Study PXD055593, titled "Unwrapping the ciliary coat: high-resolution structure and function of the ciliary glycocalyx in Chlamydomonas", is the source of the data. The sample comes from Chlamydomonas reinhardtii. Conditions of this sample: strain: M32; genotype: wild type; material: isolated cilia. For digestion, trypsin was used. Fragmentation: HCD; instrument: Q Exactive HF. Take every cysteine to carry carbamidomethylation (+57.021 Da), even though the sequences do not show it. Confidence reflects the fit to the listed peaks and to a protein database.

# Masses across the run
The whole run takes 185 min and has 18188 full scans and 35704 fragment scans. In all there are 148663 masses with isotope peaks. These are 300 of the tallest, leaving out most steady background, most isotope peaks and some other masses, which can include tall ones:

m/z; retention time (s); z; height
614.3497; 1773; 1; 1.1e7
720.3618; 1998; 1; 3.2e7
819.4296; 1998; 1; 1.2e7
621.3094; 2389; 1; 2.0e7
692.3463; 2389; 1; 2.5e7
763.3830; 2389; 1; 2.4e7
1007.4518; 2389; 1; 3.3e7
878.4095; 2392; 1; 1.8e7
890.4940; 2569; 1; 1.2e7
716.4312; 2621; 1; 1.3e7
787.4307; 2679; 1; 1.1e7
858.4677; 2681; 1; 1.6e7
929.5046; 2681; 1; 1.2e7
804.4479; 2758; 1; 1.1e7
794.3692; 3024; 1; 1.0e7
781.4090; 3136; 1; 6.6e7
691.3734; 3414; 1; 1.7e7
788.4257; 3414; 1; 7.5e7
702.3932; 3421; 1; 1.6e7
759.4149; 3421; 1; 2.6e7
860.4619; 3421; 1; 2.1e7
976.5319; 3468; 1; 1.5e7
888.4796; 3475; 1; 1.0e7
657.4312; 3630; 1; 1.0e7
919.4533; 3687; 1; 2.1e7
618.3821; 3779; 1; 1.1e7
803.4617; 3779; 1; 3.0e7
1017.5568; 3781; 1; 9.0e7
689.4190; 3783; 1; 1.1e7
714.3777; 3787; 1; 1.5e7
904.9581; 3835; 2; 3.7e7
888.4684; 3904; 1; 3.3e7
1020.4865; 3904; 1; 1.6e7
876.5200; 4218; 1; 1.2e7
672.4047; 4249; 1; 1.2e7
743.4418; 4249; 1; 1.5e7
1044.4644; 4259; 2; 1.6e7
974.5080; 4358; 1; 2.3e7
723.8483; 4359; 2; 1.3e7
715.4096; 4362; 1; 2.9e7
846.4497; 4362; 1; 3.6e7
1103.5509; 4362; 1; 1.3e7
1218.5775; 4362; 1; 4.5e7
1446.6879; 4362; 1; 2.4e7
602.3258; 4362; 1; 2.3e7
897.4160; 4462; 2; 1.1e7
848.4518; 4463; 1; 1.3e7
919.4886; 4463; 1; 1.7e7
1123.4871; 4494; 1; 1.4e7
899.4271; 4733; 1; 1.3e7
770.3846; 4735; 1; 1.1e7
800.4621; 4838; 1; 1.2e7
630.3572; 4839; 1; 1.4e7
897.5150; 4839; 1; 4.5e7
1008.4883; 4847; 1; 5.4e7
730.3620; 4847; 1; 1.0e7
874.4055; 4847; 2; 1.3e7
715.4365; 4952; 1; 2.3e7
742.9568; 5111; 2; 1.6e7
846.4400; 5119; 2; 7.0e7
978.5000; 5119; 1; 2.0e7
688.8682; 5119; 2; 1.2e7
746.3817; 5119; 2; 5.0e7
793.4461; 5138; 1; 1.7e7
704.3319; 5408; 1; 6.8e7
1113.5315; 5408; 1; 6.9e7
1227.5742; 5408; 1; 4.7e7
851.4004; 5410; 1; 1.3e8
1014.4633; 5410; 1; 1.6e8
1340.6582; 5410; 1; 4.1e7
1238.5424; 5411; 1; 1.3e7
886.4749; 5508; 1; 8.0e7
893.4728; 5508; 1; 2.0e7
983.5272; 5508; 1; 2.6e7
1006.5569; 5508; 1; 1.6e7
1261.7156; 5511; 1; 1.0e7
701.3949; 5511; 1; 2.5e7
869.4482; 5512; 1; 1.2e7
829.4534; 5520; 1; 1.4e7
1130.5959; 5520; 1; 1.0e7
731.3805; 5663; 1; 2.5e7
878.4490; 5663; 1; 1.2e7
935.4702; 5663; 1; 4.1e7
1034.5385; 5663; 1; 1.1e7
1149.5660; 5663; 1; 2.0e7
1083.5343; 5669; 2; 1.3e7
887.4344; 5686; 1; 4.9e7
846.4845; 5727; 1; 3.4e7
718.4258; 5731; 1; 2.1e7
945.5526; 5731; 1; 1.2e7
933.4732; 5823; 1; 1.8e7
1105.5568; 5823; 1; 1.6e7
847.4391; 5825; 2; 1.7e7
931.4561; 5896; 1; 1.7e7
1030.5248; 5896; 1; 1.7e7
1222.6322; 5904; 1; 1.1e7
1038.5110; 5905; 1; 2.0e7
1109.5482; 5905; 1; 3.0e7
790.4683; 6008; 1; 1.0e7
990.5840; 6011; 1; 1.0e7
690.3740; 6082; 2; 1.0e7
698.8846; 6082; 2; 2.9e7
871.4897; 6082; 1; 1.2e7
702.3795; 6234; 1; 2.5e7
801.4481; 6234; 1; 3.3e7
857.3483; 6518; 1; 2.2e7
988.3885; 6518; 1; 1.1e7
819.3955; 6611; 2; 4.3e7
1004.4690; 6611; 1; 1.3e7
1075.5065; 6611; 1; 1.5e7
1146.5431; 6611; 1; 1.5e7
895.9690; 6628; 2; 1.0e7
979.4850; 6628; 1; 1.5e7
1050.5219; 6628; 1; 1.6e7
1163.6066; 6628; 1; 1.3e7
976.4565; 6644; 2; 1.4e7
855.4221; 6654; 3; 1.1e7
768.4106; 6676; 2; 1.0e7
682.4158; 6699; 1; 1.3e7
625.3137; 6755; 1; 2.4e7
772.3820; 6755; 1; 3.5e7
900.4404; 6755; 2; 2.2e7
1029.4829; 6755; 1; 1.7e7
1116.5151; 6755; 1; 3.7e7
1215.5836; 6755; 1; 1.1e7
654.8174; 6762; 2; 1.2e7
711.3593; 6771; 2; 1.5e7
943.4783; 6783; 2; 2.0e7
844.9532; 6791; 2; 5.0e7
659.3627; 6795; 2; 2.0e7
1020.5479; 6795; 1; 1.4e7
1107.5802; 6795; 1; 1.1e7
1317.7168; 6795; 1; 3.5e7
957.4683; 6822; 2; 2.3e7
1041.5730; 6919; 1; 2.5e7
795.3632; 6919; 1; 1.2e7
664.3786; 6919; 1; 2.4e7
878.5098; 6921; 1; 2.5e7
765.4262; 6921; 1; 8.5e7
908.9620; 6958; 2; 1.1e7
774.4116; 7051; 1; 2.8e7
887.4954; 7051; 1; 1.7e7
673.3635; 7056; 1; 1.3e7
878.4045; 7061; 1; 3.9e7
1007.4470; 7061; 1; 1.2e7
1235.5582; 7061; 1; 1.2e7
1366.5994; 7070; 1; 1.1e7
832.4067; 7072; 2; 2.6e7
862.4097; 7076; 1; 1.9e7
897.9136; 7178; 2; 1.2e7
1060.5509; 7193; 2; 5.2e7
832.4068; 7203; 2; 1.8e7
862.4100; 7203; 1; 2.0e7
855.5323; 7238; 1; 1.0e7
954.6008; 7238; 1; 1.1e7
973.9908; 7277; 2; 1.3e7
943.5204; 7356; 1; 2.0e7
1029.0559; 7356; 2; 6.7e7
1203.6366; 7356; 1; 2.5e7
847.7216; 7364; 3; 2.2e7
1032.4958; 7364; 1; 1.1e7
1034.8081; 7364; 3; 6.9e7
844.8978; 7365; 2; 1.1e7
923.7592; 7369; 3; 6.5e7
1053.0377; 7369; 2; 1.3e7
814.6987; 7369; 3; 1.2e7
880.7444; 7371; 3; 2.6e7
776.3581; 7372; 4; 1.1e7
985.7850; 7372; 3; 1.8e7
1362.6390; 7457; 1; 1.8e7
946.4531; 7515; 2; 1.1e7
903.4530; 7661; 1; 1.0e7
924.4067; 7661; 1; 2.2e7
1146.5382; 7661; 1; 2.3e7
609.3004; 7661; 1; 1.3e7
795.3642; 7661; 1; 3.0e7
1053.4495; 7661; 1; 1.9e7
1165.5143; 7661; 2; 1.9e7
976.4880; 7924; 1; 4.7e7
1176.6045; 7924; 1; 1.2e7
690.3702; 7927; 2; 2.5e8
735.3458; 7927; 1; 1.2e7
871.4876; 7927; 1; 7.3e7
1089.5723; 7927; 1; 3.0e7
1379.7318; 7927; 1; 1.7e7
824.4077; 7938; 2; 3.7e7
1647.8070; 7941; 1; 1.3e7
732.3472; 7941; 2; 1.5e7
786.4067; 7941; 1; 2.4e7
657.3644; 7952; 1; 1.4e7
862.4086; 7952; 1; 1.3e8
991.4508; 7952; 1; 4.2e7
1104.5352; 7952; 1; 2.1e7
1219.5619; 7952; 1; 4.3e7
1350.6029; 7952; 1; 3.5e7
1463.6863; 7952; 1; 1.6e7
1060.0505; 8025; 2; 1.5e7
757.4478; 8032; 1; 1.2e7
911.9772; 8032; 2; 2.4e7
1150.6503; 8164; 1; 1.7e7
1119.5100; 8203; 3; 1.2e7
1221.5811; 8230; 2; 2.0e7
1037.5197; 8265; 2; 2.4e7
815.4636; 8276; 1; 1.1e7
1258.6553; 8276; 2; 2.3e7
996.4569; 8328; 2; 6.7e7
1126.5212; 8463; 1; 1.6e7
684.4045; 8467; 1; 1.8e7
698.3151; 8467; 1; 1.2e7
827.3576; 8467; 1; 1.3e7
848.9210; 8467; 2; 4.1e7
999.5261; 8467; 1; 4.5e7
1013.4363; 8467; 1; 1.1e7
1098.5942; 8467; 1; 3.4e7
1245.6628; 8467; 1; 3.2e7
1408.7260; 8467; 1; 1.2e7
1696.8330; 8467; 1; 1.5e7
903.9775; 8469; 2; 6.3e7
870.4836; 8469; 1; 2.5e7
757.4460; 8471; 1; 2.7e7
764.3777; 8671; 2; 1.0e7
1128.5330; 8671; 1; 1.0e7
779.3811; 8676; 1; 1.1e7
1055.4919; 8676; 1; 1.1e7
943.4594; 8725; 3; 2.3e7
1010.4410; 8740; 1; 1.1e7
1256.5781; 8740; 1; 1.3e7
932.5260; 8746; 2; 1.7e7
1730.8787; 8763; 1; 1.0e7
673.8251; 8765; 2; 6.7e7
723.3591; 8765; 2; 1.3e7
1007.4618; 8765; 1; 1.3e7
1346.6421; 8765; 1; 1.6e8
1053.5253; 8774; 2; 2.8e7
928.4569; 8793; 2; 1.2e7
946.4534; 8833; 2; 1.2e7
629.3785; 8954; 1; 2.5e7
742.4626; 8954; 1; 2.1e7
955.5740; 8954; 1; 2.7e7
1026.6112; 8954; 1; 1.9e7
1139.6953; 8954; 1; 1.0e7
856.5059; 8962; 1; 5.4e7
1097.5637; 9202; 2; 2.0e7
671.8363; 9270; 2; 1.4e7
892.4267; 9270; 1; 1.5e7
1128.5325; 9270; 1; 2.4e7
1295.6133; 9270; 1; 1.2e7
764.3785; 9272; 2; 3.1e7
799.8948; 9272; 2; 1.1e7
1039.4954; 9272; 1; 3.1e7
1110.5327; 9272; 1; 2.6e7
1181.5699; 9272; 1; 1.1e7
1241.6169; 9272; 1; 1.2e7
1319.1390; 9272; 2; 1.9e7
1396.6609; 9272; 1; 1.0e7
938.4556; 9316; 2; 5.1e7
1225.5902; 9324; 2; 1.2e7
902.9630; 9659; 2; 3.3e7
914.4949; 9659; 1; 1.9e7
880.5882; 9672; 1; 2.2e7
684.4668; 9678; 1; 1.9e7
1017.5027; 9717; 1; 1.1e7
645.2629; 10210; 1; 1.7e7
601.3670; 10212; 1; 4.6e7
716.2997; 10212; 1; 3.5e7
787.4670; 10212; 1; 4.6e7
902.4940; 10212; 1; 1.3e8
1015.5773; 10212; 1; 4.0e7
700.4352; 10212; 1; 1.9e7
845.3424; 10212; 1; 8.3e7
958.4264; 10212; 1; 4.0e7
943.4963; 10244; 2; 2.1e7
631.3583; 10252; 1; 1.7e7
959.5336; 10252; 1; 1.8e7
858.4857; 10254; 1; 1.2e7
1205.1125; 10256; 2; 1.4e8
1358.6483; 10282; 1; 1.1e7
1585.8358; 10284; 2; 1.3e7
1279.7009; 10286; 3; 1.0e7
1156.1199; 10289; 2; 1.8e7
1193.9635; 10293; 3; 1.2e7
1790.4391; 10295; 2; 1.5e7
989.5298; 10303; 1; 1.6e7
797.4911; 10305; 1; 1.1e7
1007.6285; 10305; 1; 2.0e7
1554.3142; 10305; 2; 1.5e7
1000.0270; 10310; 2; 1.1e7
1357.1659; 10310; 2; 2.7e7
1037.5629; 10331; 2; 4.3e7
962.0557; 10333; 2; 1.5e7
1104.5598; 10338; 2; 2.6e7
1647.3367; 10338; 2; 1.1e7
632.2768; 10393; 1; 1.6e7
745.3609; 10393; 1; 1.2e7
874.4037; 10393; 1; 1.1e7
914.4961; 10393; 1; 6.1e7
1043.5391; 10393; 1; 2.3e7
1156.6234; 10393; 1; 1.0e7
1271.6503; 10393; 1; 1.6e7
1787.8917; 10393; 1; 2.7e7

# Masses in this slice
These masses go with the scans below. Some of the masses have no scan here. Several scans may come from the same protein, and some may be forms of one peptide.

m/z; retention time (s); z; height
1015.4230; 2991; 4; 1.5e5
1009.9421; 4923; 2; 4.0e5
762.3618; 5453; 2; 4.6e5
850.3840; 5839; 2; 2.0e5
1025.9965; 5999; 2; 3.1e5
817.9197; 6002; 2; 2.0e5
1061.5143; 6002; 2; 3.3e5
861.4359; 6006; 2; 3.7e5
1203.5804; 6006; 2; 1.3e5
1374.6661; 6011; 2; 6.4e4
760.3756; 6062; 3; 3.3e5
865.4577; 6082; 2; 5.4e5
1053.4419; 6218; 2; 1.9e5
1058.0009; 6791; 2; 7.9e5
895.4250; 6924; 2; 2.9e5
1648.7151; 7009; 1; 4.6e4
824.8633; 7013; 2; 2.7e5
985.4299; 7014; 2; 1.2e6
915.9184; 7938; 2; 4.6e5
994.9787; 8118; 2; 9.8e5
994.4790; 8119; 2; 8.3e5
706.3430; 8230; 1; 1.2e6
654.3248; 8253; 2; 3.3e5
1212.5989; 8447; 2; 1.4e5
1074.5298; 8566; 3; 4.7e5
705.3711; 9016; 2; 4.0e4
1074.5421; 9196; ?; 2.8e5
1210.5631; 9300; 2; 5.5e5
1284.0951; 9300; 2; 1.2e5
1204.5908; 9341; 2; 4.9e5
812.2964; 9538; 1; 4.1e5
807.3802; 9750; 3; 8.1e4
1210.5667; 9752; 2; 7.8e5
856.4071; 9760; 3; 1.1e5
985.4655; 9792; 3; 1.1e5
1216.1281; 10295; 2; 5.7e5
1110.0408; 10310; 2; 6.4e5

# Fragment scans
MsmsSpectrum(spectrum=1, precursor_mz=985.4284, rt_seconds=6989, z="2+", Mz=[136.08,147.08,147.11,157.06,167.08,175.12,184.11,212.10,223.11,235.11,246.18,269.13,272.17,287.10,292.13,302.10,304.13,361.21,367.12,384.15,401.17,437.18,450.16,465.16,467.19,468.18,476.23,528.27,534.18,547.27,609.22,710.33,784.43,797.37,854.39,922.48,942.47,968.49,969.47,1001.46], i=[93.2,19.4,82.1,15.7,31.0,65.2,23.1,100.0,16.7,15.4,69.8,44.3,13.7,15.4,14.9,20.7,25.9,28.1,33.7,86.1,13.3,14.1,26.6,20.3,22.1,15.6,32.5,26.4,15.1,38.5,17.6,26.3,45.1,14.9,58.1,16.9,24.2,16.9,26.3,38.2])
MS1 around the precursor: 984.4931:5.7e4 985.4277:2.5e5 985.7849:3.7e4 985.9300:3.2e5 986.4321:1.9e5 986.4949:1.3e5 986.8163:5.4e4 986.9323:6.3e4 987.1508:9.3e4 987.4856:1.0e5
Explained peaks: {"Y immonium": 136.08, "a2": 147.08, "y1": 147.11, "b2-H2O": 157.06, "int PN-CO": 184.11, "int PN": 212.10, "int SF": 235.11, "y2": 246.18, "int PNG": 269.13, "int NGD": 287.10, "int FGS": 292.13, "int ADD": 302.10, "b3-H2O": 304.13, "y3": 361.21, "int PNGD": 384.15, "int YADD": 465.16, "y4": 476.23, "y5": 547.27, "y6": 710.33, "y7": 797.37, "y8": 854.39, "y9": 1001.46}
Rank 1: SSFPNGDTYFGSYADDVK
ID confidence: confident, 99%
Source protein: Flagellar radial spoke protein 1 (RSP1, Q27YU0)

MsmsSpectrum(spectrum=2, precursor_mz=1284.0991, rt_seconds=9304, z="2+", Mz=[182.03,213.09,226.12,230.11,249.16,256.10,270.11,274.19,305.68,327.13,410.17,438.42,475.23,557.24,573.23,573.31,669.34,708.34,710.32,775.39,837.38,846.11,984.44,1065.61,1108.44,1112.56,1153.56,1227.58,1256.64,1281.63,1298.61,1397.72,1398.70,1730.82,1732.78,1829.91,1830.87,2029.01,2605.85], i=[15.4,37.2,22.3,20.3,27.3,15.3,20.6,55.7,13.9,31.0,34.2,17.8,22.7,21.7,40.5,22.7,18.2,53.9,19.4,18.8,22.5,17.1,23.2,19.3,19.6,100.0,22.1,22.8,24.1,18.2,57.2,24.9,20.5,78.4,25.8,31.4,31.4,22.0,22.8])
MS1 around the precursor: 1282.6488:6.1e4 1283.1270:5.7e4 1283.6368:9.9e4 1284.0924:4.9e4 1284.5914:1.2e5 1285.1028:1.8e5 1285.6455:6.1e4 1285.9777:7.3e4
Explained peaks: {"int PDG": 270.11, "int PDGG": 327.13, "b6-H2O": 557.24, "y6": 708.34, "b8": 837.38, "y8": 984.44, "y9": 1112.56, "y10": 1227.58, "y11": 1298.61, "b16": 1730.82, "y16": 1829.91}
Rank 1: FPDGGTYVGEFVADKFEGQGQYR
ID confidence: probable, 90%
Source protein: Flagellar radial spoke protein 1 (RSP1, Q27YU0)

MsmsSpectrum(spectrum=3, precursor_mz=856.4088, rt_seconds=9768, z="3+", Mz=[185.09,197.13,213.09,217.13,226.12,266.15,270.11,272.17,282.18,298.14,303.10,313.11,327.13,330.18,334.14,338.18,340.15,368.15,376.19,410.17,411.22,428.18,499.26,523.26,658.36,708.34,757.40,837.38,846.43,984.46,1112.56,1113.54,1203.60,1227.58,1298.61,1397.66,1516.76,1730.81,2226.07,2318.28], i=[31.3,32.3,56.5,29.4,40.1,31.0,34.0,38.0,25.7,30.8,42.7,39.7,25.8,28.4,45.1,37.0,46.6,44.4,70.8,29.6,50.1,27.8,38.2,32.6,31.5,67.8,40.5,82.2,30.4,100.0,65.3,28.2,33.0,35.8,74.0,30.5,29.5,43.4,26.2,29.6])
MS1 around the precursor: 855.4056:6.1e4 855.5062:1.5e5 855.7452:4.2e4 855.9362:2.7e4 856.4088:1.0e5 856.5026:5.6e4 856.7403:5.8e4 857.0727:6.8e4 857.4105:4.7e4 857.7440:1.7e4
Same neutral mass as scan 2, in a different charge state, but 8 min later. Shared peaks include that scan's b8, b16, y6, y8, y9, y10 and y11.
Explained peaks: {"a2": 217.13, "int PDG": 270.11, "int PDGG": 327.13, "int GEF": 334.14, "y2": 338.18, "int EFV": 376.19, "int PDGGT": 428.18, "y4": 523.26, "y6": 708.34, "b8": 837.38, "y8": 984.46, "y9": 1112.56, "y10": 1227.58, "y11": 1298.61, "y12": 1397.66, "b16": 1730.81}
Rank 1: FPDGGTYVGEFVADKFEGQGQYR
ID confidence: probable, 90%
Source protein: Flagellar radial spoke protein 1 (RSP1, Q27YU0)

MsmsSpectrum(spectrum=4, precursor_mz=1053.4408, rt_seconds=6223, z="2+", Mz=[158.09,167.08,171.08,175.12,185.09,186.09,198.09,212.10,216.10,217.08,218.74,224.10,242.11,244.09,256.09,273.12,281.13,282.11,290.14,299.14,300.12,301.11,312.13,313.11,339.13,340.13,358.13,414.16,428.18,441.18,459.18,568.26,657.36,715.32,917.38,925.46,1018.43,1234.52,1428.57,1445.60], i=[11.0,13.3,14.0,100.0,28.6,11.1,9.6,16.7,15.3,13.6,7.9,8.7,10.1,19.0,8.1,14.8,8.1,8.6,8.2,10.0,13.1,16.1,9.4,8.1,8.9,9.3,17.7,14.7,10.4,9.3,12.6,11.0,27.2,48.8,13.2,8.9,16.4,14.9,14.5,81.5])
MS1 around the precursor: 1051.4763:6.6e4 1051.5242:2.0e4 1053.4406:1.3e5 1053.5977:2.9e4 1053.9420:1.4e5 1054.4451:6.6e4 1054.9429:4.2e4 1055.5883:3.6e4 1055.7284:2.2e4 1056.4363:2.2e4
Explained peaks: {"a3": 158.09, "y1": 175.12, "b3": 186.09, "int PN": 212.10, "int DT": 217.08, "int AGD": 244.09, "y2-NH3": 273.12, "int PNS-H2O": 281.13, "y2": 290.14, "int PNS": 299.14, "int GAGD": 301.11, "b5-H2O": 340.13, "b5": 358.13, "b6-H2O": 441.18, "b6": 459.18, "y4": 568.26, "y5": 715.32, "y7": 917.38, "y8": 1018.43, "y12-NH3": 1428.57, "y12": 1445.60}
Rank 1: GGAGDTTTPNSETSDFFMDR
ID confidence: confident, 99%
Source protein: Dynein axonemal intermediate chain 4 (BOP5, Q5XPS1)

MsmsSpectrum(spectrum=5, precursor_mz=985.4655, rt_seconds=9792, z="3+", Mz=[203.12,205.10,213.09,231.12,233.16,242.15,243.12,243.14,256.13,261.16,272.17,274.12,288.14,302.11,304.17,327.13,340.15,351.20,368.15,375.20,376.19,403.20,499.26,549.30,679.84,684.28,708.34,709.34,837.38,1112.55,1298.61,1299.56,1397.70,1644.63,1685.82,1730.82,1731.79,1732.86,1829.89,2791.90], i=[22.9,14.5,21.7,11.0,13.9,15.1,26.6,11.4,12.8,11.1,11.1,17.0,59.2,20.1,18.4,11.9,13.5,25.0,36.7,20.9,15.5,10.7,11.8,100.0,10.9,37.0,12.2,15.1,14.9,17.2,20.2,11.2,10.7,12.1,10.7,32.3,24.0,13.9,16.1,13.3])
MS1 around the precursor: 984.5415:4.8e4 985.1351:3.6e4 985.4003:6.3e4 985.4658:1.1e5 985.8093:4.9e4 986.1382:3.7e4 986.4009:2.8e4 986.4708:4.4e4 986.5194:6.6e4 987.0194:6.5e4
Explained peaks: {"b3": 288.14, "int PDGG": 327.13, "int EFV": 376.19, "y6": 708.34, "y7": 837.38, "y9": 1112.55, "y11": 1298.61, "y12": 1397.70, "y15": 1730.82, "y16": 1829.89}
Rank 1: GVMVFPDGGTYVGEFVADKFEGQGQYR at M+1
ID confidence: probable, 90%
Source protein: Flagellar radial spoke protein 1 (RSP1, Q27YU0)

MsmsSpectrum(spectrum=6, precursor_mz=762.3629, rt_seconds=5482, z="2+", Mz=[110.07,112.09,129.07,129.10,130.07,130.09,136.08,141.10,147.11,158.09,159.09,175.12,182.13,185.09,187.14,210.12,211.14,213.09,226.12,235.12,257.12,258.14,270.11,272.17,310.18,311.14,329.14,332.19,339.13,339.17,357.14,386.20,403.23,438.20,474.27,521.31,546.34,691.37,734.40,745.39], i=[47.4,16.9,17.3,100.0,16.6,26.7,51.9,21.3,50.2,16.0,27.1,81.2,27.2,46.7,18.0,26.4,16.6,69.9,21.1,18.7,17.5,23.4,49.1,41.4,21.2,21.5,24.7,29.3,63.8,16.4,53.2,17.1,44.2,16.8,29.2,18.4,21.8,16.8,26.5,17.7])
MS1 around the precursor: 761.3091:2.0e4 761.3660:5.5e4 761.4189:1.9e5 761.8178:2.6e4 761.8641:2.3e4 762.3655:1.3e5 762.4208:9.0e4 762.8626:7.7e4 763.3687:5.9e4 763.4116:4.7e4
Explained peaks: {"int AG": 129.07, "y1-H2O": 129.10, "y1-NH3": 130.09, "Y immonium": 136.08, "y1": 147.11, "W immonium": 159.09, "a2": 185.09, "b2": 213.09, "int AGQ": 257.12, "y2-NH3": 258.14, "b3": 270.11, "a4": 329.14, "y3": 332.19, "b4-H2O": 339.13, "b4": 357.14, "y4-NH3": 386.20, "y4": 403.23, "b5-H2O": 438.20, "y5": 474.27}
Rank 1: PDGSVYTGSWAAGQK
ID confidence: confident, 99%
Source protein: Flagellar radial spoke protein 1 (RSP1, Q27YU0)

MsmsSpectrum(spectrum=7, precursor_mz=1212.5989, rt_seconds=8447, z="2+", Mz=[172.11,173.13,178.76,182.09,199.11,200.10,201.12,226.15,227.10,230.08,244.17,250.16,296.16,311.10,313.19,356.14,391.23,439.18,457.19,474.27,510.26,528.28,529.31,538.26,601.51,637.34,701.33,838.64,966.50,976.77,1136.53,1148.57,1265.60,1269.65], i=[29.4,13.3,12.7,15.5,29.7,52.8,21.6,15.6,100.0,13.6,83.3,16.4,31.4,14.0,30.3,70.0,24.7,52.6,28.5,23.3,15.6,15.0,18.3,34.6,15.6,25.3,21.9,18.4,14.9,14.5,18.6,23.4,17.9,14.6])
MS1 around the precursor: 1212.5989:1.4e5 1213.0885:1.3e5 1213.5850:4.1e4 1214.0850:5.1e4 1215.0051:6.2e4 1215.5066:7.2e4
Explained peaks: {"a2": 172.11, "b2-H2O": 182.09, "b2": 200.10, "y2-H2O": 226.15, "y2": 244.17, "b3-NH3": 296.16, "b3": 313.19, "int PEE": 356.14, "y3": 391.23, "int PEET": 457.19, "y4-CH4SO": 474.27, "y4": 538.26, "y5-CH4SO": 637.34, "y5": 701.33, "y11-CH4SO": 1265.60}
Rank 1: QALPEETVQVEGDDVIYM[+15.9949]FPK
ID confidence: probable, 90%
Source protein: Flagellar radial spoke protein 1 (RSP1, Q27YU0)

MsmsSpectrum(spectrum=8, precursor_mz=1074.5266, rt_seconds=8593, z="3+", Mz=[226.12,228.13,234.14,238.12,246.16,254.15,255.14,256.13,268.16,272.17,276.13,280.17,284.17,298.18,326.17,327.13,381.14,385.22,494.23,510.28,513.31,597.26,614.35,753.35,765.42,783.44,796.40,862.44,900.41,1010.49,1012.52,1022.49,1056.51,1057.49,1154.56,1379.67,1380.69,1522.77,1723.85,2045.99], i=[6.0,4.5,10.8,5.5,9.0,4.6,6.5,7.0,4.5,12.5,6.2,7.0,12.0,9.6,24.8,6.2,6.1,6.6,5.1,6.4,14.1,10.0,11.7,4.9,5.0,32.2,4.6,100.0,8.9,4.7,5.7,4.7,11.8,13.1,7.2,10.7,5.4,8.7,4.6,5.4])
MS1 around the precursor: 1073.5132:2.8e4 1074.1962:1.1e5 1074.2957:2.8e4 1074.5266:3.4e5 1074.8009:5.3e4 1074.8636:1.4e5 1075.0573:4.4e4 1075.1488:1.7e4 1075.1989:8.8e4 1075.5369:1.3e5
Explained peaks: {"int PGA": 226.12, "int AVG": 228.13, "int GTP-H2O": 238.12, "a3": 255.14, "int GTP": 256.13, "int AFG": 276.13, "int PLS-H2O": 280.17, "y2": 284.17, "int PLS": 298.18, "int PDL": 326.17, "int NPD": 327.13, "b4-NH3": 381.14, "y3": 385.22, "b5-NH3": 494.23, "y7-H2O": 765.42, "y7": 783.44, "y12": 1154.56, "y15": 1379.67, "y22-NH3": 2045.99}
Rank 1: ANPDLLAVGYGSYAFGSGTPGAGAAGDPLSTTHK at M+1
ID confidence: possible, 40%
Next best: AN[+0.9840]PDLLAVGYGSYAFGSGTPGAGAAGDPLSTTHK, unlikely, 20%
Source protein: Dynein axonemal intermediate chain 4 (BOP5, Q5XPS1), if the peptide is right

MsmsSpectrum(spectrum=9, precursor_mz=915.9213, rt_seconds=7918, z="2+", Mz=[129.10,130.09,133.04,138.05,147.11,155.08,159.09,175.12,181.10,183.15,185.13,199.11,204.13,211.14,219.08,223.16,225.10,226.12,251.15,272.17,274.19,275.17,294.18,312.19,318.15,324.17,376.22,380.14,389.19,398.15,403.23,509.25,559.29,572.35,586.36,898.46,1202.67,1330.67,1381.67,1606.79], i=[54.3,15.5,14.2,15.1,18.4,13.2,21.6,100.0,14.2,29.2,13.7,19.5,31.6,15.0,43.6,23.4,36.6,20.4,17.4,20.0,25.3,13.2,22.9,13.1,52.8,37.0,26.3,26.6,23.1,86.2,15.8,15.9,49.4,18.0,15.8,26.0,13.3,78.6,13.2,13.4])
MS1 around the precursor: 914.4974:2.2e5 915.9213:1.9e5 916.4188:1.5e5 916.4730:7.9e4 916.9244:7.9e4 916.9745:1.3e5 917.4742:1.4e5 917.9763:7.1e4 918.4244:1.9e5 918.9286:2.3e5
Explained peaks: {"y1-H2O": 129.10, "y1-NH3": 130.09, "C(cam) immonium": 133.04, "y1": 147.11, "W immonium": 159.09, "y2": 204.13, "y3": 275.17, "int PLT-H2O": 294.18, "int PLT": 312.19, "y4": 376.22, "b3-H2O": 380.14, "b3": 398.15, "y6": 586.36}
Rank 1: MEHLWDWSCPLTAGK
ID confidence: probable, 90%
Source protein: Dynein axonemal intermediate chain 4 (BOP5, Q5XPS1)
Further peaks fit a co-eluting peptide: AM[+15.9949]VAIPTFTPIDGAAGGAR [z=2] - y1 175.12, b2 219.08, b3 318.15, b4 389.19, y7 559.29, b13 1330.67

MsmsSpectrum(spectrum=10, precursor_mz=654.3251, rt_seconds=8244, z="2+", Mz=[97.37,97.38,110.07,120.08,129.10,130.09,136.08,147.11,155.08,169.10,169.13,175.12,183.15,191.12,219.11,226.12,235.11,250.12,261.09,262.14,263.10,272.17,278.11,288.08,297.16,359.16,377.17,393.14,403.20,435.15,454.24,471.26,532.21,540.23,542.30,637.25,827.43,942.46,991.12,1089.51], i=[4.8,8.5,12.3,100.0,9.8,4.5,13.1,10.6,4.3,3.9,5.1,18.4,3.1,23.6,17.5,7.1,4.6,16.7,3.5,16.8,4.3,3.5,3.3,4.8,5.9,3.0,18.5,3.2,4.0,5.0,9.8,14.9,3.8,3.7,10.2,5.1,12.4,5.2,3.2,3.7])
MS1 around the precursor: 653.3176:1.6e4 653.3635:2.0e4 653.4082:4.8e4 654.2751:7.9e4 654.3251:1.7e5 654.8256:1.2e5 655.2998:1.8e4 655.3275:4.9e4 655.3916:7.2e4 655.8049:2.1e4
Explained peaks: {"F immonium": 120.08, "int PG": 155.08, "int AP": 169.10, "y1": 175.12, "a2": 191.12, "b2": 219.11, "int APG": 226.12, "int FD-CO": 235.11, "int FD": 263.10, "int DGD": 288.08, "int APGA": 297.16, "int FDGD": 435.15, "y5-NH3": 454.24, "y5": 471.26, "y6": 542.30, "y9": 827.43, "y10": 942.46}
Rank 1: FAFDGDLAPGAAR
ID confidence: confident, 99%
Source protein: Flagellar radial spoke protein 1 (RSP1, Q27YU0)

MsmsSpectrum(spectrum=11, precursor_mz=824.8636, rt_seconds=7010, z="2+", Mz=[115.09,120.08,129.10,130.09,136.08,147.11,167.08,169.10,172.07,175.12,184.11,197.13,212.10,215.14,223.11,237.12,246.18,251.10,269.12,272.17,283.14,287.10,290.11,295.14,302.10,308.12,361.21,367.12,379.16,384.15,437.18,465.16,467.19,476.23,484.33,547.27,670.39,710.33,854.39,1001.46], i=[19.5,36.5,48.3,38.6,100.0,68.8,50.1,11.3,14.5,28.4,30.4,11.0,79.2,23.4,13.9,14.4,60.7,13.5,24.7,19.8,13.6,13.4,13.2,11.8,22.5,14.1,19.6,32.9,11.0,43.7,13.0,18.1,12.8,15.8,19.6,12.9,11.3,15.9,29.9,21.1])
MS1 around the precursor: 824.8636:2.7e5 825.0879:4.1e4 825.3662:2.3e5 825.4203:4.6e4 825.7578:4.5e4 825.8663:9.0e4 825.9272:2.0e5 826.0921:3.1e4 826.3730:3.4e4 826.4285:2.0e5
Relative to scan 1, this peptide measures about 321.13 Da lighter. The two peak together, so the shorter may have broken off the longer in the ion source. Recurring here: that scan's y1, y2, y3, y4, y5, y6, y8 and y9.
Explained peaks: {"F immonium": 120.08, "y1-H2O": 129.10, "y1-NH3": 130.09, "Y immonium": 136.08, "y1": 147.11, "int NG": 172.07, "a2": 184.11, "b2": 212.10, "int SY-CO": 223.11, "y2": 246.18, "int SY": 251.10, "b3": 269.12, "int NGD": 287.10, "int GSY-H2O": 290.11, "int ADD": 302.10, "int GSY": 308.12, "y3": 361.21, "b4-NH3": 367.12, "int GSYA": 379.16, "b4": 384.15, "int YADD": 465.16, "b5-H2O": 467.19, "y4": 476.23, "y5": 547.27, "y6": 710.33, "y8": 854.39, "y9": 1001.46}
Rank 1: PNGDTYFGSYADDVK
ID confidence: confident, 99%
Source protein: Flagellar radial spoke protein 1 (RSP1, Q27YU0)

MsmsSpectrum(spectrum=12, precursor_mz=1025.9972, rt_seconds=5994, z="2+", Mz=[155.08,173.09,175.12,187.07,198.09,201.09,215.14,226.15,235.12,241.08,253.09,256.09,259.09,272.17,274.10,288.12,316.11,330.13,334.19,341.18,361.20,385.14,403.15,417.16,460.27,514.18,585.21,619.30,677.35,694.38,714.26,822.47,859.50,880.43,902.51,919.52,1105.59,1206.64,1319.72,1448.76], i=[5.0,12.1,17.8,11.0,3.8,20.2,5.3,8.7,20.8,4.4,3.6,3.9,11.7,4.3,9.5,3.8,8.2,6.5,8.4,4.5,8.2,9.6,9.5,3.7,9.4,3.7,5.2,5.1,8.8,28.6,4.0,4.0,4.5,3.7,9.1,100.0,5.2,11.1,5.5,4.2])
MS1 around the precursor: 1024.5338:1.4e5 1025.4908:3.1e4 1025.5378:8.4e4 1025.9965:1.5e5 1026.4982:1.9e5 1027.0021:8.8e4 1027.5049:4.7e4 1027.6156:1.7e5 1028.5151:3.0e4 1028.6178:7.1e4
Explained peaks: {"a2": 173.09, "y1": 175.12, "int GE": 187.07, "b2": 201.09, "int IT": 215.14, "int PK": 226.15, "int PH": 235.12, "int EE-H2O": 241.08, "int ESG-H2O": 256.09, "int EE": 259.09, "int ESG": 274.10, "int TAD": 288.12, "int GEE": 316.11, "b3": 330.13, "int PHV": 334.19, "int DPK": 341.18, "y2": 361.20, "int EESG": 403.15, "b4": 417.16, "y3": 460.27, "b6-H2O": 585.21, "y5-NH3": 677.35, "y5": 694.38, "b7-H2O": 714.26, "y6": 822.47, "y7-NH3": 902.51, "y7": 919.52, "y9": 1105.59, "y10": 1206.64, "y11": 1319.72, "y12": 1448.76}
Rank 1: AEESGEEITADPKPHVWR
ID confidence: confident, 99%
Source protein: Flagellar radial spoke protein 1 (RSP1, Q27YU0)

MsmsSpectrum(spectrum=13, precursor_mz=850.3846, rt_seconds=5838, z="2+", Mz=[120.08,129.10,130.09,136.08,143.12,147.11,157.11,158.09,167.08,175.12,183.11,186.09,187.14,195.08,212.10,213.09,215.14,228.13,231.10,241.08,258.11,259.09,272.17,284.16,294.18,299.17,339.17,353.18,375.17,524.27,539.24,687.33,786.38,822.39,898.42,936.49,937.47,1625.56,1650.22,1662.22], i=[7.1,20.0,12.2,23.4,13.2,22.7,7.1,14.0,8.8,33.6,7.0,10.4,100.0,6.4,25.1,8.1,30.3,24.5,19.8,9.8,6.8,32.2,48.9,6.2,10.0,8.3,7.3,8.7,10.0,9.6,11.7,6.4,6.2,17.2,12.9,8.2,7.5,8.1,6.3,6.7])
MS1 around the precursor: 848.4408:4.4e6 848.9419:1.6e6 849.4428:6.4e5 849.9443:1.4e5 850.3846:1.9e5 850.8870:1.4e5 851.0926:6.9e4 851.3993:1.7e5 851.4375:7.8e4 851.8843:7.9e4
Explained peaks: {"F immonium": 120.08, "y1-H2O": 129.10, "y1-NH3": 130.09, "Y immonium": 136.08, "y1": 147.11, "a2": 231.10, "b2-H2O": 241.08, "b2": 259.09, "y2": 294.18, "int INA": 299.17, "int PNY": 375.17, "y4": 524.27, "b5-H2O": 539.24, "y5": 687.33, "y7": 898.42}
Rank 1: EEINAMNPNYTEFK
ID confidence: probable, 90%
Source protein: Protein kinase domain-containing protein (CHLRE_12g511850v5, A0A2K3D2I5)

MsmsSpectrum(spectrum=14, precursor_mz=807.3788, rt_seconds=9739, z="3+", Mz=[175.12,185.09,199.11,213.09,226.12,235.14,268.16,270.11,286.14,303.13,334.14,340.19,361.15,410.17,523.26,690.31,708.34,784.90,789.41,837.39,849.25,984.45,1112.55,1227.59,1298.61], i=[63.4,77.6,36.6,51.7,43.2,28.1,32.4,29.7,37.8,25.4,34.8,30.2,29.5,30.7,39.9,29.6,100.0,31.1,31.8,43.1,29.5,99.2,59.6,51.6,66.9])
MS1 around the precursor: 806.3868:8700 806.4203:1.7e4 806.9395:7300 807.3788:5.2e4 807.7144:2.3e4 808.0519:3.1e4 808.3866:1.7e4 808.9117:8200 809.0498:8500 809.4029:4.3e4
Relative to scan 2, this peptide measures about 147.07 Da lighter. Recurring here: that scan's y6, y8, y9 and y11. Moved by the same mass: scan 2's b8 to 690.31 (b7 here).
Explained peaks: {"y1": 175.12, "a2": 185.09, "b2": 213.09, "b3": 270.11, "int VGE": 286.14, "b5-H2O": 410.17, "y4": 523.26, "b7": 690.31, "y6": 708.34, "y7": 837.39, "y8": 984.45, "y9": 1112.55, "y11": 1298.61}
Rank 1: PDGGTYVGEFVADKFEGQGQYR
ID confidence: confident, 99%
Source protein: Flagellar radial spoke protein 1 (RSP1, Q27YU0)

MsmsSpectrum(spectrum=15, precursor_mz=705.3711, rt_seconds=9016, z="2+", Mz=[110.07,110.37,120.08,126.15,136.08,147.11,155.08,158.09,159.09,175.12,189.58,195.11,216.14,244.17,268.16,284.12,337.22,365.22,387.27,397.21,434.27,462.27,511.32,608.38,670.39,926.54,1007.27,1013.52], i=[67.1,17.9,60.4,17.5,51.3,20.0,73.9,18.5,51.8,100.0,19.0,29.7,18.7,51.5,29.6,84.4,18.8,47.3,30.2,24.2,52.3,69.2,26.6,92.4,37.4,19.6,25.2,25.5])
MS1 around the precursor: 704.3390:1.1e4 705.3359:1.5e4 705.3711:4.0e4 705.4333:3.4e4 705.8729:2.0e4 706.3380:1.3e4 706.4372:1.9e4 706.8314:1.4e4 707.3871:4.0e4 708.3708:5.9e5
Explained peaks: {"b2": 155.08, "y1-NH3": 158.09, "y1": 175.12, "int VPA": 268.16, "b3": 284.12, "y3": 387.27, "b4": 397.21, "y6": 670.39, "y9": 1013.52}
Rank 1: PGELDEVPADIVR
ID confidence: confident, 99%
Source protein: Protein kinase domain-containing protein (CHLRE_12g511850v5, A0A2K3D2I5)

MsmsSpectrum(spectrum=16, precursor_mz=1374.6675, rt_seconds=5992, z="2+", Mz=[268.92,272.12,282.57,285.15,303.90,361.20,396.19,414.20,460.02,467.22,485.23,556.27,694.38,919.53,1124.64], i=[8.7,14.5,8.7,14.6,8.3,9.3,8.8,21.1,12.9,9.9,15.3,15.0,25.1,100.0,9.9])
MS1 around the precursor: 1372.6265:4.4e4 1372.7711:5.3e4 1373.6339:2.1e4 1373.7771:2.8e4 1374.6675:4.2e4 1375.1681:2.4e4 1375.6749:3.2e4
Compared with scan 12, the neutral mass is about 697.34 Da heavier. Shared peaks include that scan's y2, y5 and y7.
Explained peaks: {"b3": 272.12, "int AAAA": 285.15, "y2": 361.20, "b5-H2O": 396.19, "b5": 414.20, "b6-H2O": 467.22, "b6": 485.23, "b7": 556.27, "y5": 694.38, "y7": 919.53}
Rank 1: AAEAAAAAAAEESGEEITADPKPHVWR
ID confidence: probable, 90%
Source protein: Flagellar radial spoke protein 1 (RSP1, Q27YU0)

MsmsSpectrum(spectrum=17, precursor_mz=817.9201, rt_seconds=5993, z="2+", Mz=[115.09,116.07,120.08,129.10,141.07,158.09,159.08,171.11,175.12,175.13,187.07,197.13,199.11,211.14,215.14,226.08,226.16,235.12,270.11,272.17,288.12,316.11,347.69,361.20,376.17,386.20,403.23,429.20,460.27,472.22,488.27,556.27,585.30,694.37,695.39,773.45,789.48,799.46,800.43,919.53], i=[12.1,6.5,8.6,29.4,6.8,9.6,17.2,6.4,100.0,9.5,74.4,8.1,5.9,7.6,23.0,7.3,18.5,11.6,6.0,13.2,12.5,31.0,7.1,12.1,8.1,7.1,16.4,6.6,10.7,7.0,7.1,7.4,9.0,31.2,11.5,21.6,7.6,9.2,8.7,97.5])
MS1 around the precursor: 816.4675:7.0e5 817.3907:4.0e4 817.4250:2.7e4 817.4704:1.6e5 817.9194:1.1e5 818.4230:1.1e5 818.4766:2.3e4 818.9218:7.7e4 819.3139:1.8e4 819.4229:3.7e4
Against scan 12, this peptide measures about 416.15 Da lighter. Shared peaks include that scan's y1, y2, y3, y5 and y7.
Explained peaks: {"y1-NH3": 158.09, "a2": 159.08, "y1": 175.12, "b2": 187.07, "int IT-H2O": 197.13, "int IT": 215.14, "int PK": 226.16, "int PH": 235.12, "a3": 288.12, "b3": 316.11, "y2": 361.20, "y3": 460.27, "y5": 694.37, "y7": 919.53}
Rank 1: GEEITADPKPHVWR
ID confidence: confident, 99%
Source protein: Flagellar radial spoke protein 1 (RSP1, Q27YU0)

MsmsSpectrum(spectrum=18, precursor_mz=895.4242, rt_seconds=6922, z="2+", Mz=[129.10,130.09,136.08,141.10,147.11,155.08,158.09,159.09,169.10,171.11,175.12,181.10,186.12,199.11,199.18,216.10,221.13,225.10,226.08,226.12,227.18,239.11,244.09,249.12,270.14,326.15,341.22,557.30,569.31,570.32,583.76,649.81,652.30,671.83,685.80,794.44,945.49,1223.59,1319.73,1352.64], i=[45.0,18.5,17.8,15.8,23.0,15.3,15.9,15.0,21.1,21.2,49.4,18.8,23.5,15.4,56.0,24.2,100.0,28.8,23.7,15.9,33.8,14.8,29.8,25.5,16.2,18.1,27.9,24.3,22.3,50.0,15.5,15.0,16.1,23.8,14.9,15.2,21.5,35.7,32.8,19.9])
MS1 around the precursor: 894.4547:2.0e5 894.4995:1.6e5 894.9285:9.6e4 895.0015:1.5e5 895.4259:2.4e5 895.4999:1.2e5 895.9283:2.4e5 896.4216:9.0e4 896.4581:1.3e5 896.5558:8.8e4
Explained peaks: {"Y immonium": 136.08, "y1-NH3": 158.09, "y1": 175.12, "a2": 186.12, "y8": 945.49, "y10": 1223.59, "y11": 1352.64}
Rank 1: NVSHEYDTLEEQLGR
ID confidence: likely, 70%
Source protein: Dynein axonemal intermediate chain 4 (BOP5, Q5XPS1), if the peptide is right

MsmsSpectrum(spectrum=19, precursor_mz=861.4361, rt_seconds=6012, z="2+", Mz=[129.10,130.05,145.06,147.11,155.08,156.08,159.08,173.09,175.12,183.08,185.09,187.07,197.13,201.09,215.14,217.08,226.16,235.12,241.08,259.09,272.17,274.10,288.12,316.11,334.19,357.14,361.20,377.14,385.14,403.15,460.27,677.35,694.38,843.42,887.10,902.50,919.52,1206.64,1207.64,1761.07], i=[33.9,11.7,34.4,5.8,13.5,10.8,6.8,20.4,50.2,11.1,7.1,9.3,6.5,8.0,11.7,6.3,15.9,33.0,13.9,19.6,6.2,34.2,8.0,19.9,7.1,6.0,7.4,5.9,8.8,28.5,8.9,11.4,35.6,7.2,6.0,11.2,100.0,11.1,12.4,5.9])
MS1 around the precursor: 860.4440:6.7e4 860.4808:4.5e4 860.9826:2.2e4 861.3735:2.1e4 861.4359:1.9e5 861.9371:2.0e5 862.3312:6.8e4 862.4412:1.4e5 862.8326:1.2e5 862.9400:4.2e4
Relative to scan 17, this peptide measures about 87.03 Da heavier. Shared peaks include that scan's y1, y2, y3, y5 and y7. Moved by the same mass: scan 17's b2 to 274.10 (b3 here), b3 to 403.15 (b4 here).
Explained peaks: {"b2": 145.06, "int TA-H2O": 155.08, "int GE-CO": 159.08, "int TA": 173.09, "y1": 175.12, "int GE": 187.07, "int IT-H2O": 197.13, "int IT": 215.14, "int PK": 226.16, "int PH": 235.12, "int EE-H2O": 241.08, "int EE": 259.09, "b3": 274.10, "int TAD": 288.12, "int GEE": 316.11, "int PHV": 334.19, "y2": 361.20, "b4-H2O": 385.14, "b4": 403.15, "y3": 460.27, "y5-NH3": 677.35, "y5": 694.38, "y7-NH3": 902.50, "y7": 919.52, "y10": 1206.64, "y10 13C": 1207.64}
Rank 1: SGEEITADPKPHVWR
ID confidence: confident, 99%
Source protein: Flagellar radial spoke protein 1 (RSP1, Q27YU0)

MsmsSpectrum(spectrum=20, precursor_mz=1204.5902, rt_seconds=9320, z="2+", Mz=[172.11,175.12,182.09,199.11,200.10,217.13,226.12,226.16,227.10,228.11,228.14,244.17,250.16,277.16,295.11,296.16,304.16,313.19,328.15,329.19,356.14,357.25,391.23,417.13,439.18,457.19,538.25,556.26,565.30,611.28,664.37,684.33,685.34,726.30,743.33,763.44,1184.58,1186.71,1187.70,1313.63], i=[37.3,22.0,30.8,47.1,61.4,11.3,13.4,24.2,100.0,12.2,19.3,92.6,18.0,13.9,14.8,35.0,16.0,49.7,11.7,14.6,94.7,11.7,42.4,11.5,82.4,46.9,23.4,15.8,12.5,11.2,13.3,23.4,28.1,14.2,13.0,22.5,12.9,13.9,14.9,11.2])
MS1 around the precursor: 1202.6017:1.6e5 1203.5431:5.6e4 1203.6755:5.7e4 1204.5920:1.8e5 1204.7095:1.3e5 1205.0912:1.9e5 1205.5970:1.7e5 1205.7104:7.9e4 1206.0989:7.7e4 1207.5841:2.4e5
Relative to scan 7, this peptide measures about 16.02 Da lighter. Shared peaks include scan 7's b2, b3, y2 and y3.
Explained peaks: {"a2": 172.11, "b2-H2O": 182.09, "b2": 200.10, "y2-H2O": 226.16, "y2": 244.17, "b3-NH3": 296.16, "b3": 313.19, "int PEE": 356.14, "y3": 391.23, "int EGDD": 417.13, "int PEETV": 556.26, "int PEETVQ": 684.33, "y5": 685.34, "y10": 1184.58, "y11": 1313.63}
Rank 1: QALPEETVQVEGDDVIYMFPK
ID confidence: probable, 90%
Source protein: Flagellar radial spoke protein 1 (RSP1, Q27YU0)

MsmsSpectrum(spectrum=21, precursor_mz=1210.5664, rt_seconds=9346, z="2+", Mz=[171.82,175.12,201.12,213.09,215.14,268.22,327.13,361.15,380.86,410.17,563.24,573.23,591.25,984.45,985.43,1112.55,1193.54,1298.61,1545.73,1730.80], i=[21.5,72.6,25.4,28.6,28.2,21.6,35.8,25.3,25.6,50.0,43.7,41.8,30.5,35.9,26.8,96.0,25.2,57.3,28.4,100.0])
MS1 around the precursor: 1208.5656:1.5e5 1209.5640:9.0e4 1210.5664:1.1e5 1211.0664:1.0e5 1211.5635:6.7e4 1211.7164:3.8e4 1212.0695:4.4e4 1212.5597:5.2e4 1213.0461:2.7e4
The same neutral mass as scan 14, at another charge, but 7 min earlier. Shared peaks include that scan's b2, y1, y8, y9 and y11.
Explained peaks: {"y1": 175.12, "b2": 213.09, "b4": 327.13, "b5-H2O": 410.17, "a6": 563.24, "b6-H2O": 573.23, "b6": 591.25, "y8": 984.45, "y9": 1112.55, "b12": 1193.54, "y11": 1298.61, "y15": 1730.80}
Rank 1: PDGGTYVGEFVADKFEGQGQYR
ID confidence: probable, 90%
Source protein: Flagellar radial spoke protein 1 (RSP1, Q27YU0)

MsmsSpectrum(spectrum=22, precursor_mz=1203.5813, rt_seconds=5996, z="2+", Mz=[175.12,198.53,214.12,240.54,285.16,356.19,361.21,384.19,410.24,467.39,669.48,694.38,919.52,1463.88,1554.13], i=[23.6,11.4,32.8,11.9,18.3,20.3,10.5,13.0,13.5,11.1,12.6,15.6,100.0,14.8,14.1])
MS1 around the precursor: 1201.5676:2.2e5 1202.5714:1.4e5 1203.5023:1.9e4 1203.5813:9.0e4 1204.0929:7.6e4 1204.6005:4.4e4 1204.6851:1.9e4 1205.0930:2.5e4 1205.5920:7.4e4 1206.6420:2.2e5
Compared with scan 12, the neutral mass is about 355.17 Da heavier. The peaks in common include scan 12's y1, y5 and y7.
Explained peaks: {"y1": 175.12, "b3": 214.12, "b4": 285.16, "b5": 356.19, "y5": 694.38, "y7": 919.52}
Rank 1: AAAAAAEESGEEITADPKPHVWR
ID confidence: probable, 90%
Source protein: Flagellar radial spoke protein 1 (RSP1, Q27YU0)

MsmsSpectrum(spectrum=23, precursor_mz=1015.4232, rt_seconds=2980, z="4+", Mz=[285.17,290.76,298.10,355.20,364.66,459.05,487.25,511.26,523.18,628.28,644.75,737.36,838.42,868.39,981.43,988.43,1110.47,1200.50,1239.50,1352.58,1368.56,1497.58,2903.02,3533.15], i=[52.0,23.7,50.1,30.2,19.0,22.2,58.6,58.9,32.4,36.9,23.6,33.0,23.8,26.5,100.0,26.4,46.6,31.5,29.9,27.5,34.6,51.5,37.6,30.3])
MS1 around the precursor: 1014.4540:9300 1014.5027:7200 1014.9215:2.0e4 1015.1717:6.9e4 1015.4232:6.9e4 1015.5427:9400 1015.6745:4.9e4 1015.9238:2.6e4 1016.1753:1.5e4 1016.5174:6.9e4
Explained peaks: {"b3": 285.17, "y3-H2O": 355.20, "y5": 487.25, "b5": 511.26, "b7": 737.36, "b9": 981.43, "y10": 988.43, "b10": 1110.47, "b11": 1239.50, "b12": 1368.56, "b13": 1497.58}
Rank 1: AGRPEPEEDEEEEKEEEKEEPEEGEEGEEGEGGEPK at M+2
ID confidence: probable, 90%
Source protein: Flagellar radial spoke protein 1 (RSP1, Q27YU0)

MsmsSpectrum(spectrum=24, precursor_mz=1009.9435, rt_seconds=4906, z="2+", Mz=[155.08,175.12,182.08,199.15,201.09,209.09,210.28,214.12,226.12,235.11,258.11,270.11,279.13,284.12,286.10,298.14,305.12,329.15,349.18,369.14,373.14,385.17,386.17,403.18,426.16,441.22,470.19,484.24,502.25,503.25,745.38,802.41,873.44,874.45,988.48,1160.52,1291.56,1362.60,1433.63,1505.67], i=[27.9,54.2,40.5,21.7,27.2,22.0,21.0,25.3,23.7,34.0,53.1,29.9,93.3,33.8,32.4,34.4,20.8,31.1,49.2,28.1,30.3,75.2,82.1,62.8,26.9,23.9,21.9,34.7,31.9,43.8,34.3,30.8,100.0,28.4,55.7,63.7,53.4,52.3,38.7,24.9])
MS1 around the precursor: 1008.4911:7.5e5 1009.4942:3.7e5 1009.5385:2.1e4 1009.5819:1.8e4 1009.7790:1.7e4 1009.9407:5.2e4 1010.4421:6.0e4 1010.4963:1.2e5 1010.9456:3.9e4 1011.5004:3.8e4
Explained peaks: {"y1": 175.12, "int AAA": 214.12, "int AGP": 226.12, "b3": 258.11, "y3": 349.18, "b4": 373.14, "b5-H2O": 426.16, "int PGIES": 484.24, "y7": 745.38, "y8": 802.41, "y9": 873.44, "y10": 988.48, "y12": 1160.52, "y13": 1291.56, "y14": 1362.60, "y15": 1433.63}
Rank 1: GAEDAAAAAMGDDAGPGIESSR
ID confidence: confident, 99%
Source protein: Dynein axonemal intermediate chain 4 (BOP5, Q5XPS1)

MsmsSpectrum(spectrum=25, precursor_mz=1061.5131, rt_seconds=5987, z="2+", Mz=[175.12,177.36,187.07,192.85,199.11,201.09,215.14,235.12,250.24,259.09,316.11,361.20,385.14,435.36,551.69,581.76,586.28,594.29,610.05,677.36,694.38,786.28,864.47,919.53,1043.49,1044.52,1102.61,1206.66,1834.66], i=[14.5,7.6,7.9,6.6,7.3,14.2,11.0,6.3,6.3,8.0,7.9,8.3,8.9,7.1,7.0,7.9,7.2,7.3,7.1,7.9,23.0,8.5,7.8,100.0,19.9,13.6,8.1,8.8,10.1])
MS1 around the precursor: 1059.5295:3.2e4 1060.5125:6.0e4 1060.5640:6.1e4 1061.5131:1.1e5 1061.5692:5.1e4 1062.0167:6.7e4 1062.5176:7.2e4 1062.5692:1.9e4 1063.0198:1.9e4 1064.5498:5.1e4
Against scan 12, the neutral mass is about 71.03 Da heavier. Shared peaks include that scan's y1, y2, y5, y7 and y10.
Explained peaks: {"y1": 175.12, "int GE": 187.07, "int AE": 201.09, "int IT": 215.14, "int PH": 235.12, "int EE": 259.09, "int GEE": 316.11, "y2": 361.20, "y5-NH3": 677.36, "y5": 694.38, "y7": 919.53, "y10": 1206.66}
Rank 1: AAEESGEEITADPKPHVWR
ID confidence: probable, 90%
Source protein: Flagellar radial spoke protein 1 (RSP1, Q27YU0)

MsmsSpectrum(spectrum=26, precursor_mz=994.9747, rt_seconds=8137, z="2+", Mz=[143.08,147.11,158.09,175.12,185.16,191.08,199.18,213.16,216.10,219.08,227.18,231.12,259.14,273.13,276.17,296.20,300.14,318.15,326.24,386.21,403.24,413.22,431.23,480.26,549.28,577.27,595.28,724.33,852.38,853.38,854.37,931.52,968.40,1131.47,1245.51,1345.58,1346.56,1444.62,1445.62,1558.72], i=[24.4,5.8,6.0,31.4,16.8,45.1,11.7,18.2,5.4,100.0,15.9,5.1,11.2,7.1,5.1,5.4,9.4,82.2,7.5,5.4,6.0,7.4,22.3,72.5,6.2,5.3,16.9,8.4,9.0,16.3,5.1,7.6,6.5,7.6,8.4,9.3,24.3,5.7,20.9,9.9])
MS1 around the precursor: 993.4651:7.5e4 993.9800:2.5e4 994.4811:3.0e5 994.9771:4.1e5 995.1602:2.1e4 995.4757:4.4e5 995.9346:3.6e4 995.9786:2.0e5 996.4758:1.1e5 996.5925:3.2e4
Explained peaks: {"y1-NH3": 158.09, "y1": 175.12, "int VL-CO": 185.16, "a2": 191.08, "int LL-CO": 199.18, "int VL": 213.16, "int TN": 216.10, "b2": 219.08, "int LL": 227.18, "int MV": 231.12, "y2-NH3": 259.14, "y2": 276.17, "b3-H2O": 300.14, "b3": 318.15, "int VLL": 326.24, "a4": 403.24, "b4-H2O": 413.22, "b4": 431.23, "y4": 480.26, "y5-H2O": 577.27, "y5": 595.28, "y6": 724.33, "y7": 853.38, "y8": 968.40, "y9": 1131.47, "y10": 1245.51, "y11": 1346.56, "y12": 1445.62, "y13": 1558.72}
Rank 1: SMVLLVTNYDEEN[+0.9840]GFTR
ID confidence: confident, 99%
Source protein: Flagellar radial spoke protein 1 (RSP1, Q27YU0)

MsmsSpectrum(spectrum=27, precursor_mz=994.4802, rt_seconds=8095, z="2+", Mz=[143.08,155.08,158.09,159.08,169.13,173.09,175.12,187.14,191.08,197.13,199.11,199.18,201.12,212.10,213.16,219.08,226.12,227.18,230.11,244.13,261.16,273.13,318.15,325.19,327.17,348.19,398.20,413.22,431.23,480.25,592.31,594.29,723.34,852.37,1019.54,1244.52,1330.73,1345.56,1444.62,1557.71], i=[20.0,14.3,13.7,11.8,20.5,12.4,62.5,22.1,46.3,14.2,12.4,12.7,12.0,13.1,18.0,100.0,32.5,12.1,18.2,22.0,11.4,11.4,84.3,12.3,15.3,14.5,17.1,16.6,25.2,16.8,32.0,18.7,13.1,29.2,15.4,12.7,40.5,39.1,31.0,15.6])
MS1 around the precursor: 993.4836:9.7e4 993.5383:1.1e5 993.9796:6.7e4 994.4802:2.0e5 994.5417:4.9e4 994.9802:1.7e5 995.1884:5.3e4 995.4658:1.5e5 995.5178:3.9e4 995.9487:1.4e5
Compared with scan 26, the neutral mass is about 0.99 Da lighter. The peaks in common include that scan's b2, b3, b4, y1 and y4. Moved by the same mass: scan 26's y5 to 594.29, y6 to 723.34, y7 to 852.37, y10 to 1244.52, y11 to 1345.56.
Explained peaks: {"y1-NH3": 158.09, "y1": 175.12, "a2": 191.08, "int LL-CO": 199.18, "int VT": 201.12, "int VL": 213.16, "b2": 219.08, "int LL": 227.18, "b3": 318.15, "b4-H2O": 413.22, "b4": 431.23, "y4": 480.25, "y5": 594.29, "y6": 723.34, "y7": 852.37, "y10": 1244.52, "y11": 1345.56, "y12": 1444.62, "y13": 1557.71}
Rank 1: SMVLLVTNYDEENGFTR
ID confidence: confident, 99%
Source protein: Flagellar radial spoke protein 1 (RSP1, Q27YU0)

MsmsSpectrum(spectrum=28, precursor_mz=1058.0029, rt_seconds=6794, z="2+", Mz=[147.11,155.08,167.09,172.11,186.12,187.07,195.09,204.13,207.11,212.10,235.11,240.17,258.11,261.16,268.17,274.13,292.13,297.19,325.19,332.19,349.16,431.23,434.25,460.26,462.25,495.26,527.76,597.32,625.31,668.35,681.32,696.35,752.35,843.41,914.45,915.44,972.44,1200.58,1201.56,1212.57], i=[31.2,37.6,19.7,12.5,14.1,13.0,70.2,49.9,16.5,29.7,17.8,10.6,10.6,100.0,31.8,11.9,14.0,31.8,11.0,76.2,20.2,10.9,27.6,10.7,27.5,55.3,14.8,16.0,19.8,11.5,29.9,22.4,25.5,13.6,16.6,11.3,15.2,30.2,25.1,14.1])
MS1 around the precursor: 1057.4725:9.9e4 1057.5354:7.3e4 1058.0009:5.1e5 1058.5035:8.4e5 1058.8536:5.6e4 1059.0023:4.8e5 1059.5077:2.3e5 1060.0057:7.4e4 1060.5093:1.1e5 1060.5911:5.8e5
Explained peaks: {"y1": 147.11, "int GP": 155.08, "a2": 167.09, "y2-H2O": 186.12, "int GE": 187.07, "b2": 195.09, "y2": 204.13, "int YA-CO": 207.11, "int GPG": 212.10, "int YA": 235.11, "int AGE": 258.11, "y3": 261.16, "int PGL": 268.17, "b3-H2O": 274.13, "int AGY": 292.13, "int GPGL": 325.19, "y4": 332.19, "b4": 349.16, "int PGLY": 431.23, "a5": 434.25, "b5": 462.25, "y5": 495.26, "b11-H2O^2": 527.76, "a6": 597.32, "b6": 625.31, "y7": 681.32, "b7": 696.35, "y8": 752.35, "b8": 843.41, "b9": 914.45, "y10": 972.44, "b13": 1200.58}
Rank 1: HGPGLYAFATGAGYAGEYAGGK
ID confidence: confident, 99%
Source protein: Flagellar radial spoke protein 1 (RSP1, Q27YU0)

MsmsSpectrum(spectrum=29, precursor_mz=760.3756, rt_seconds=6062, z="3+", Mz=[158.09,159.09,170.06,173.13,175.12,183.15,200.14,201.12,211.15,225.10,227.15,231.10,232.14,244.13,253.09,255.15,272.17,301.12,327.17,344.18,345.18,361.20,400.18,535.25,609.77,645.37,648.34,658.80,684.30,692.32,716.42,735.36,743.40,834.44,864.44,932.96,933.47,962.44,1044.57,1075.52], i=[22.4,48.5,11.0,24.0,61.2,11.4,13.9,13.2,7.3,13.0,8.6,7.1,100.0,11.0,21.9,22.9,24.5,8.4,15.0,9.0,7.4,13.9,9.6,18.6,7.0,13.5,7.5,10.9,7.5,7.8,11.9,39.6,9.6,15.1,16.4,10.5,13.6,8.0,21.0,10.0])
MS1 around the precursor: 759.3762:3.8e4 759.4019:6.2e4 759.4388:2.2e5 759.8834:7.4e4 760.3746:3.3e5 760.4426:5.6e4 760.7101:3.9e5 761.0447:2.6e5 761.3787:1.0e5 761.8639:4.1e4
Explained peaks: {"y1-NH3": 158.09, "W immonium": 159.09, "int SI-CO": 173.13, "y1": 175.12, "int PL-CO": 183.15, "int SI": 201.12, "int PL": 211.15, "int DH-CO": 225.10, "y2": 232.14, "int DH": 253.09, "a2": 272.17, "y5": 535.25, "b10-NH3^2": 609.77, "y6": 648.34, "y7": 735.36, "y8": 834.44, "y16^2": 864.44, "y17^2": 932.96, "y17^2 13C": 933.47, "y10": 1044.57}
Rank 1: WLDHGPERDEPLVSISTDGR
ID confidence: probable, 90%
Source protein: Dynein axonemal intermediate chain 4 (BOP5, Q5XPS1)

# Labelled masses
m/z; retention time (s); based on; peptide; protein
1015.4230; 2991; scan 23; AGRPEPEEDEEEEKEEEKEEPEEGEEGEEGEGGEPK at M+2; RSP1
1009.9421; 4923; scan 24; GAEDAAAAAMGDDAGPGIESSR; BOP5
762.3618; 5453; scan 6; PDGSVYTGSWAAGQK; RSP1
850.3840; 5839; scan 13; EEINAMNPNYTEFK; Protein kinase domain-containing protein (A0A2K3D2I5)
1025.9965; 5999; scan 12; AEESGEEITADPKPHVWR; RSP1
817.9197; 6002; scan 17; GEEITADPKPHVWR; RSP1
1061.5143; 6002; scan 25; AAEESGEEITADPKPHVWR; RSP1
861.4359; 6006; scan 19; SGEEITADPKPHVWR; RSP1
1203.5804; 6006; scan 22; AAAAAAEESGEEITADPKPHVWR; RSP1
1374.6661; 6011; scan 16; AAEAAAAAAAEESGEEITADPKPHVWR; RSP1
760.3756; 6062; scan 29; WLDHGPERDEPLVSISTDGR; BOP5
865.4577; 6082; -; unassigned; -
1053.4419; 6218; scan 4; GGAGDTTTPNSETSDFFMDR; BOP5
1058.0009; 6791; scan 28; HGPGLYAFATGAGYAGEYAGGK; RSP1
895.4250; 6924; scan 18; NVSHEYDTLEEQLGR (uncertain); BOP5, if the peptide is right
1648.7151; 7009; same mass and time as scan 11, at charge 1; PNGDTYFGSYADDVK; RSP1
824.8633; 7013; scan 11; PNGDTYFGSYADDVK; RSP1
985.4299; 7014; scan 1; SSFPNGDTYFGSYADDVK; RSP1
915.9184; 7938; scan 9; MEHLWDWSCPLTAGK; BOP5
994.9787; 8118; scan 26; SMVLLVTNYDEEN[+0.9840]GFTR; RSP1
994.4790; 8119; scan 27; SMVLLVTNYDEENGFTR; RSP1
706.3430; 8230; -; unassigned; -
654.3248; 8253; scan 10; FAFDGDLAPGAAR; RSP1
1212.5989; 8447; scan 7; QALPEETVQVEGDDVIYM[+15.9949]FPK; RSP1
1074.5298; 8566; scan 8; ANPDLLAVGYGSYAFGSGTPGAGAAGDPLSTTHK at M+1 (only a guess); BOP5, if the peptide is right
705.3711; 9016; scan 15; PGELDEVPADIVR; Protein kinase domain-containing protein (A0A2K3D2I5)
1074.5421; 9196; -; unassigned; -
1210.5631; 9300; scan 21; PDGGTYVGEFVADKFEGQGQYR; RSP1
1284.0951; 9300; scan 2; FPDGGTYVGEFVADKFEGQGQYR; RSP1
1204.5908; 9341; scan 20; QALPEETVQVEGDDVIYMFPK; RSP1
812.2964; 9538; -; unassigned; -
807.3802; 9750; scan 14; PDGGTYVGEFVADKFEGQGQYR; RSP1
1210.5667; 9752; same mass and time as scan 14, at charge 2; PDGGTYVGEFVADKFEGQGQYR; RSP1
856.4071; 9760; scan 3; FPDGGTYVGEFVADKFEGQGQYR; RSP1
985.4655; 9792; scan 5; GVMVFPDGGTYVGEFVADKFEGQGQYR at M+1; RSP1
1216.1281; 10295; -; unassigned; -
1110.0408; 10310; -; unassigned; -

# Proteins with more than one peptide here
- Scans 1, 2, 3, 5, 6, 7, 10, 11, 12, 14, 16, 17, 19, 20, 21, 22, 23, 25, 26, 27 and 28: 17 peptides of Flagellar radial spoke protein 1 (RSP1, Q27YU0). These scans cover residues 67-87, 298-333, 368-384, 500-526, 550-562, 569-608, 613-639 and 641-655 of its 814 residues.
- Scans 4, 9, 24 and 29: 4 peptides of Dynein axonemal intermediate chain 4 (BOP5, Q5XPS1). These scans cover residues 101-120, 161-182, 604-618 and 789-808 of its 1057 residues. Scans 8 and 18 may belong here too.
- Scans 13 and 15: 2 peptides of Protein kinase domain-containing protein (CHLRE_12g511850v5, A0A2K3D2I5). These scans cover residues 386-399 and 471-483 of its 492 residues.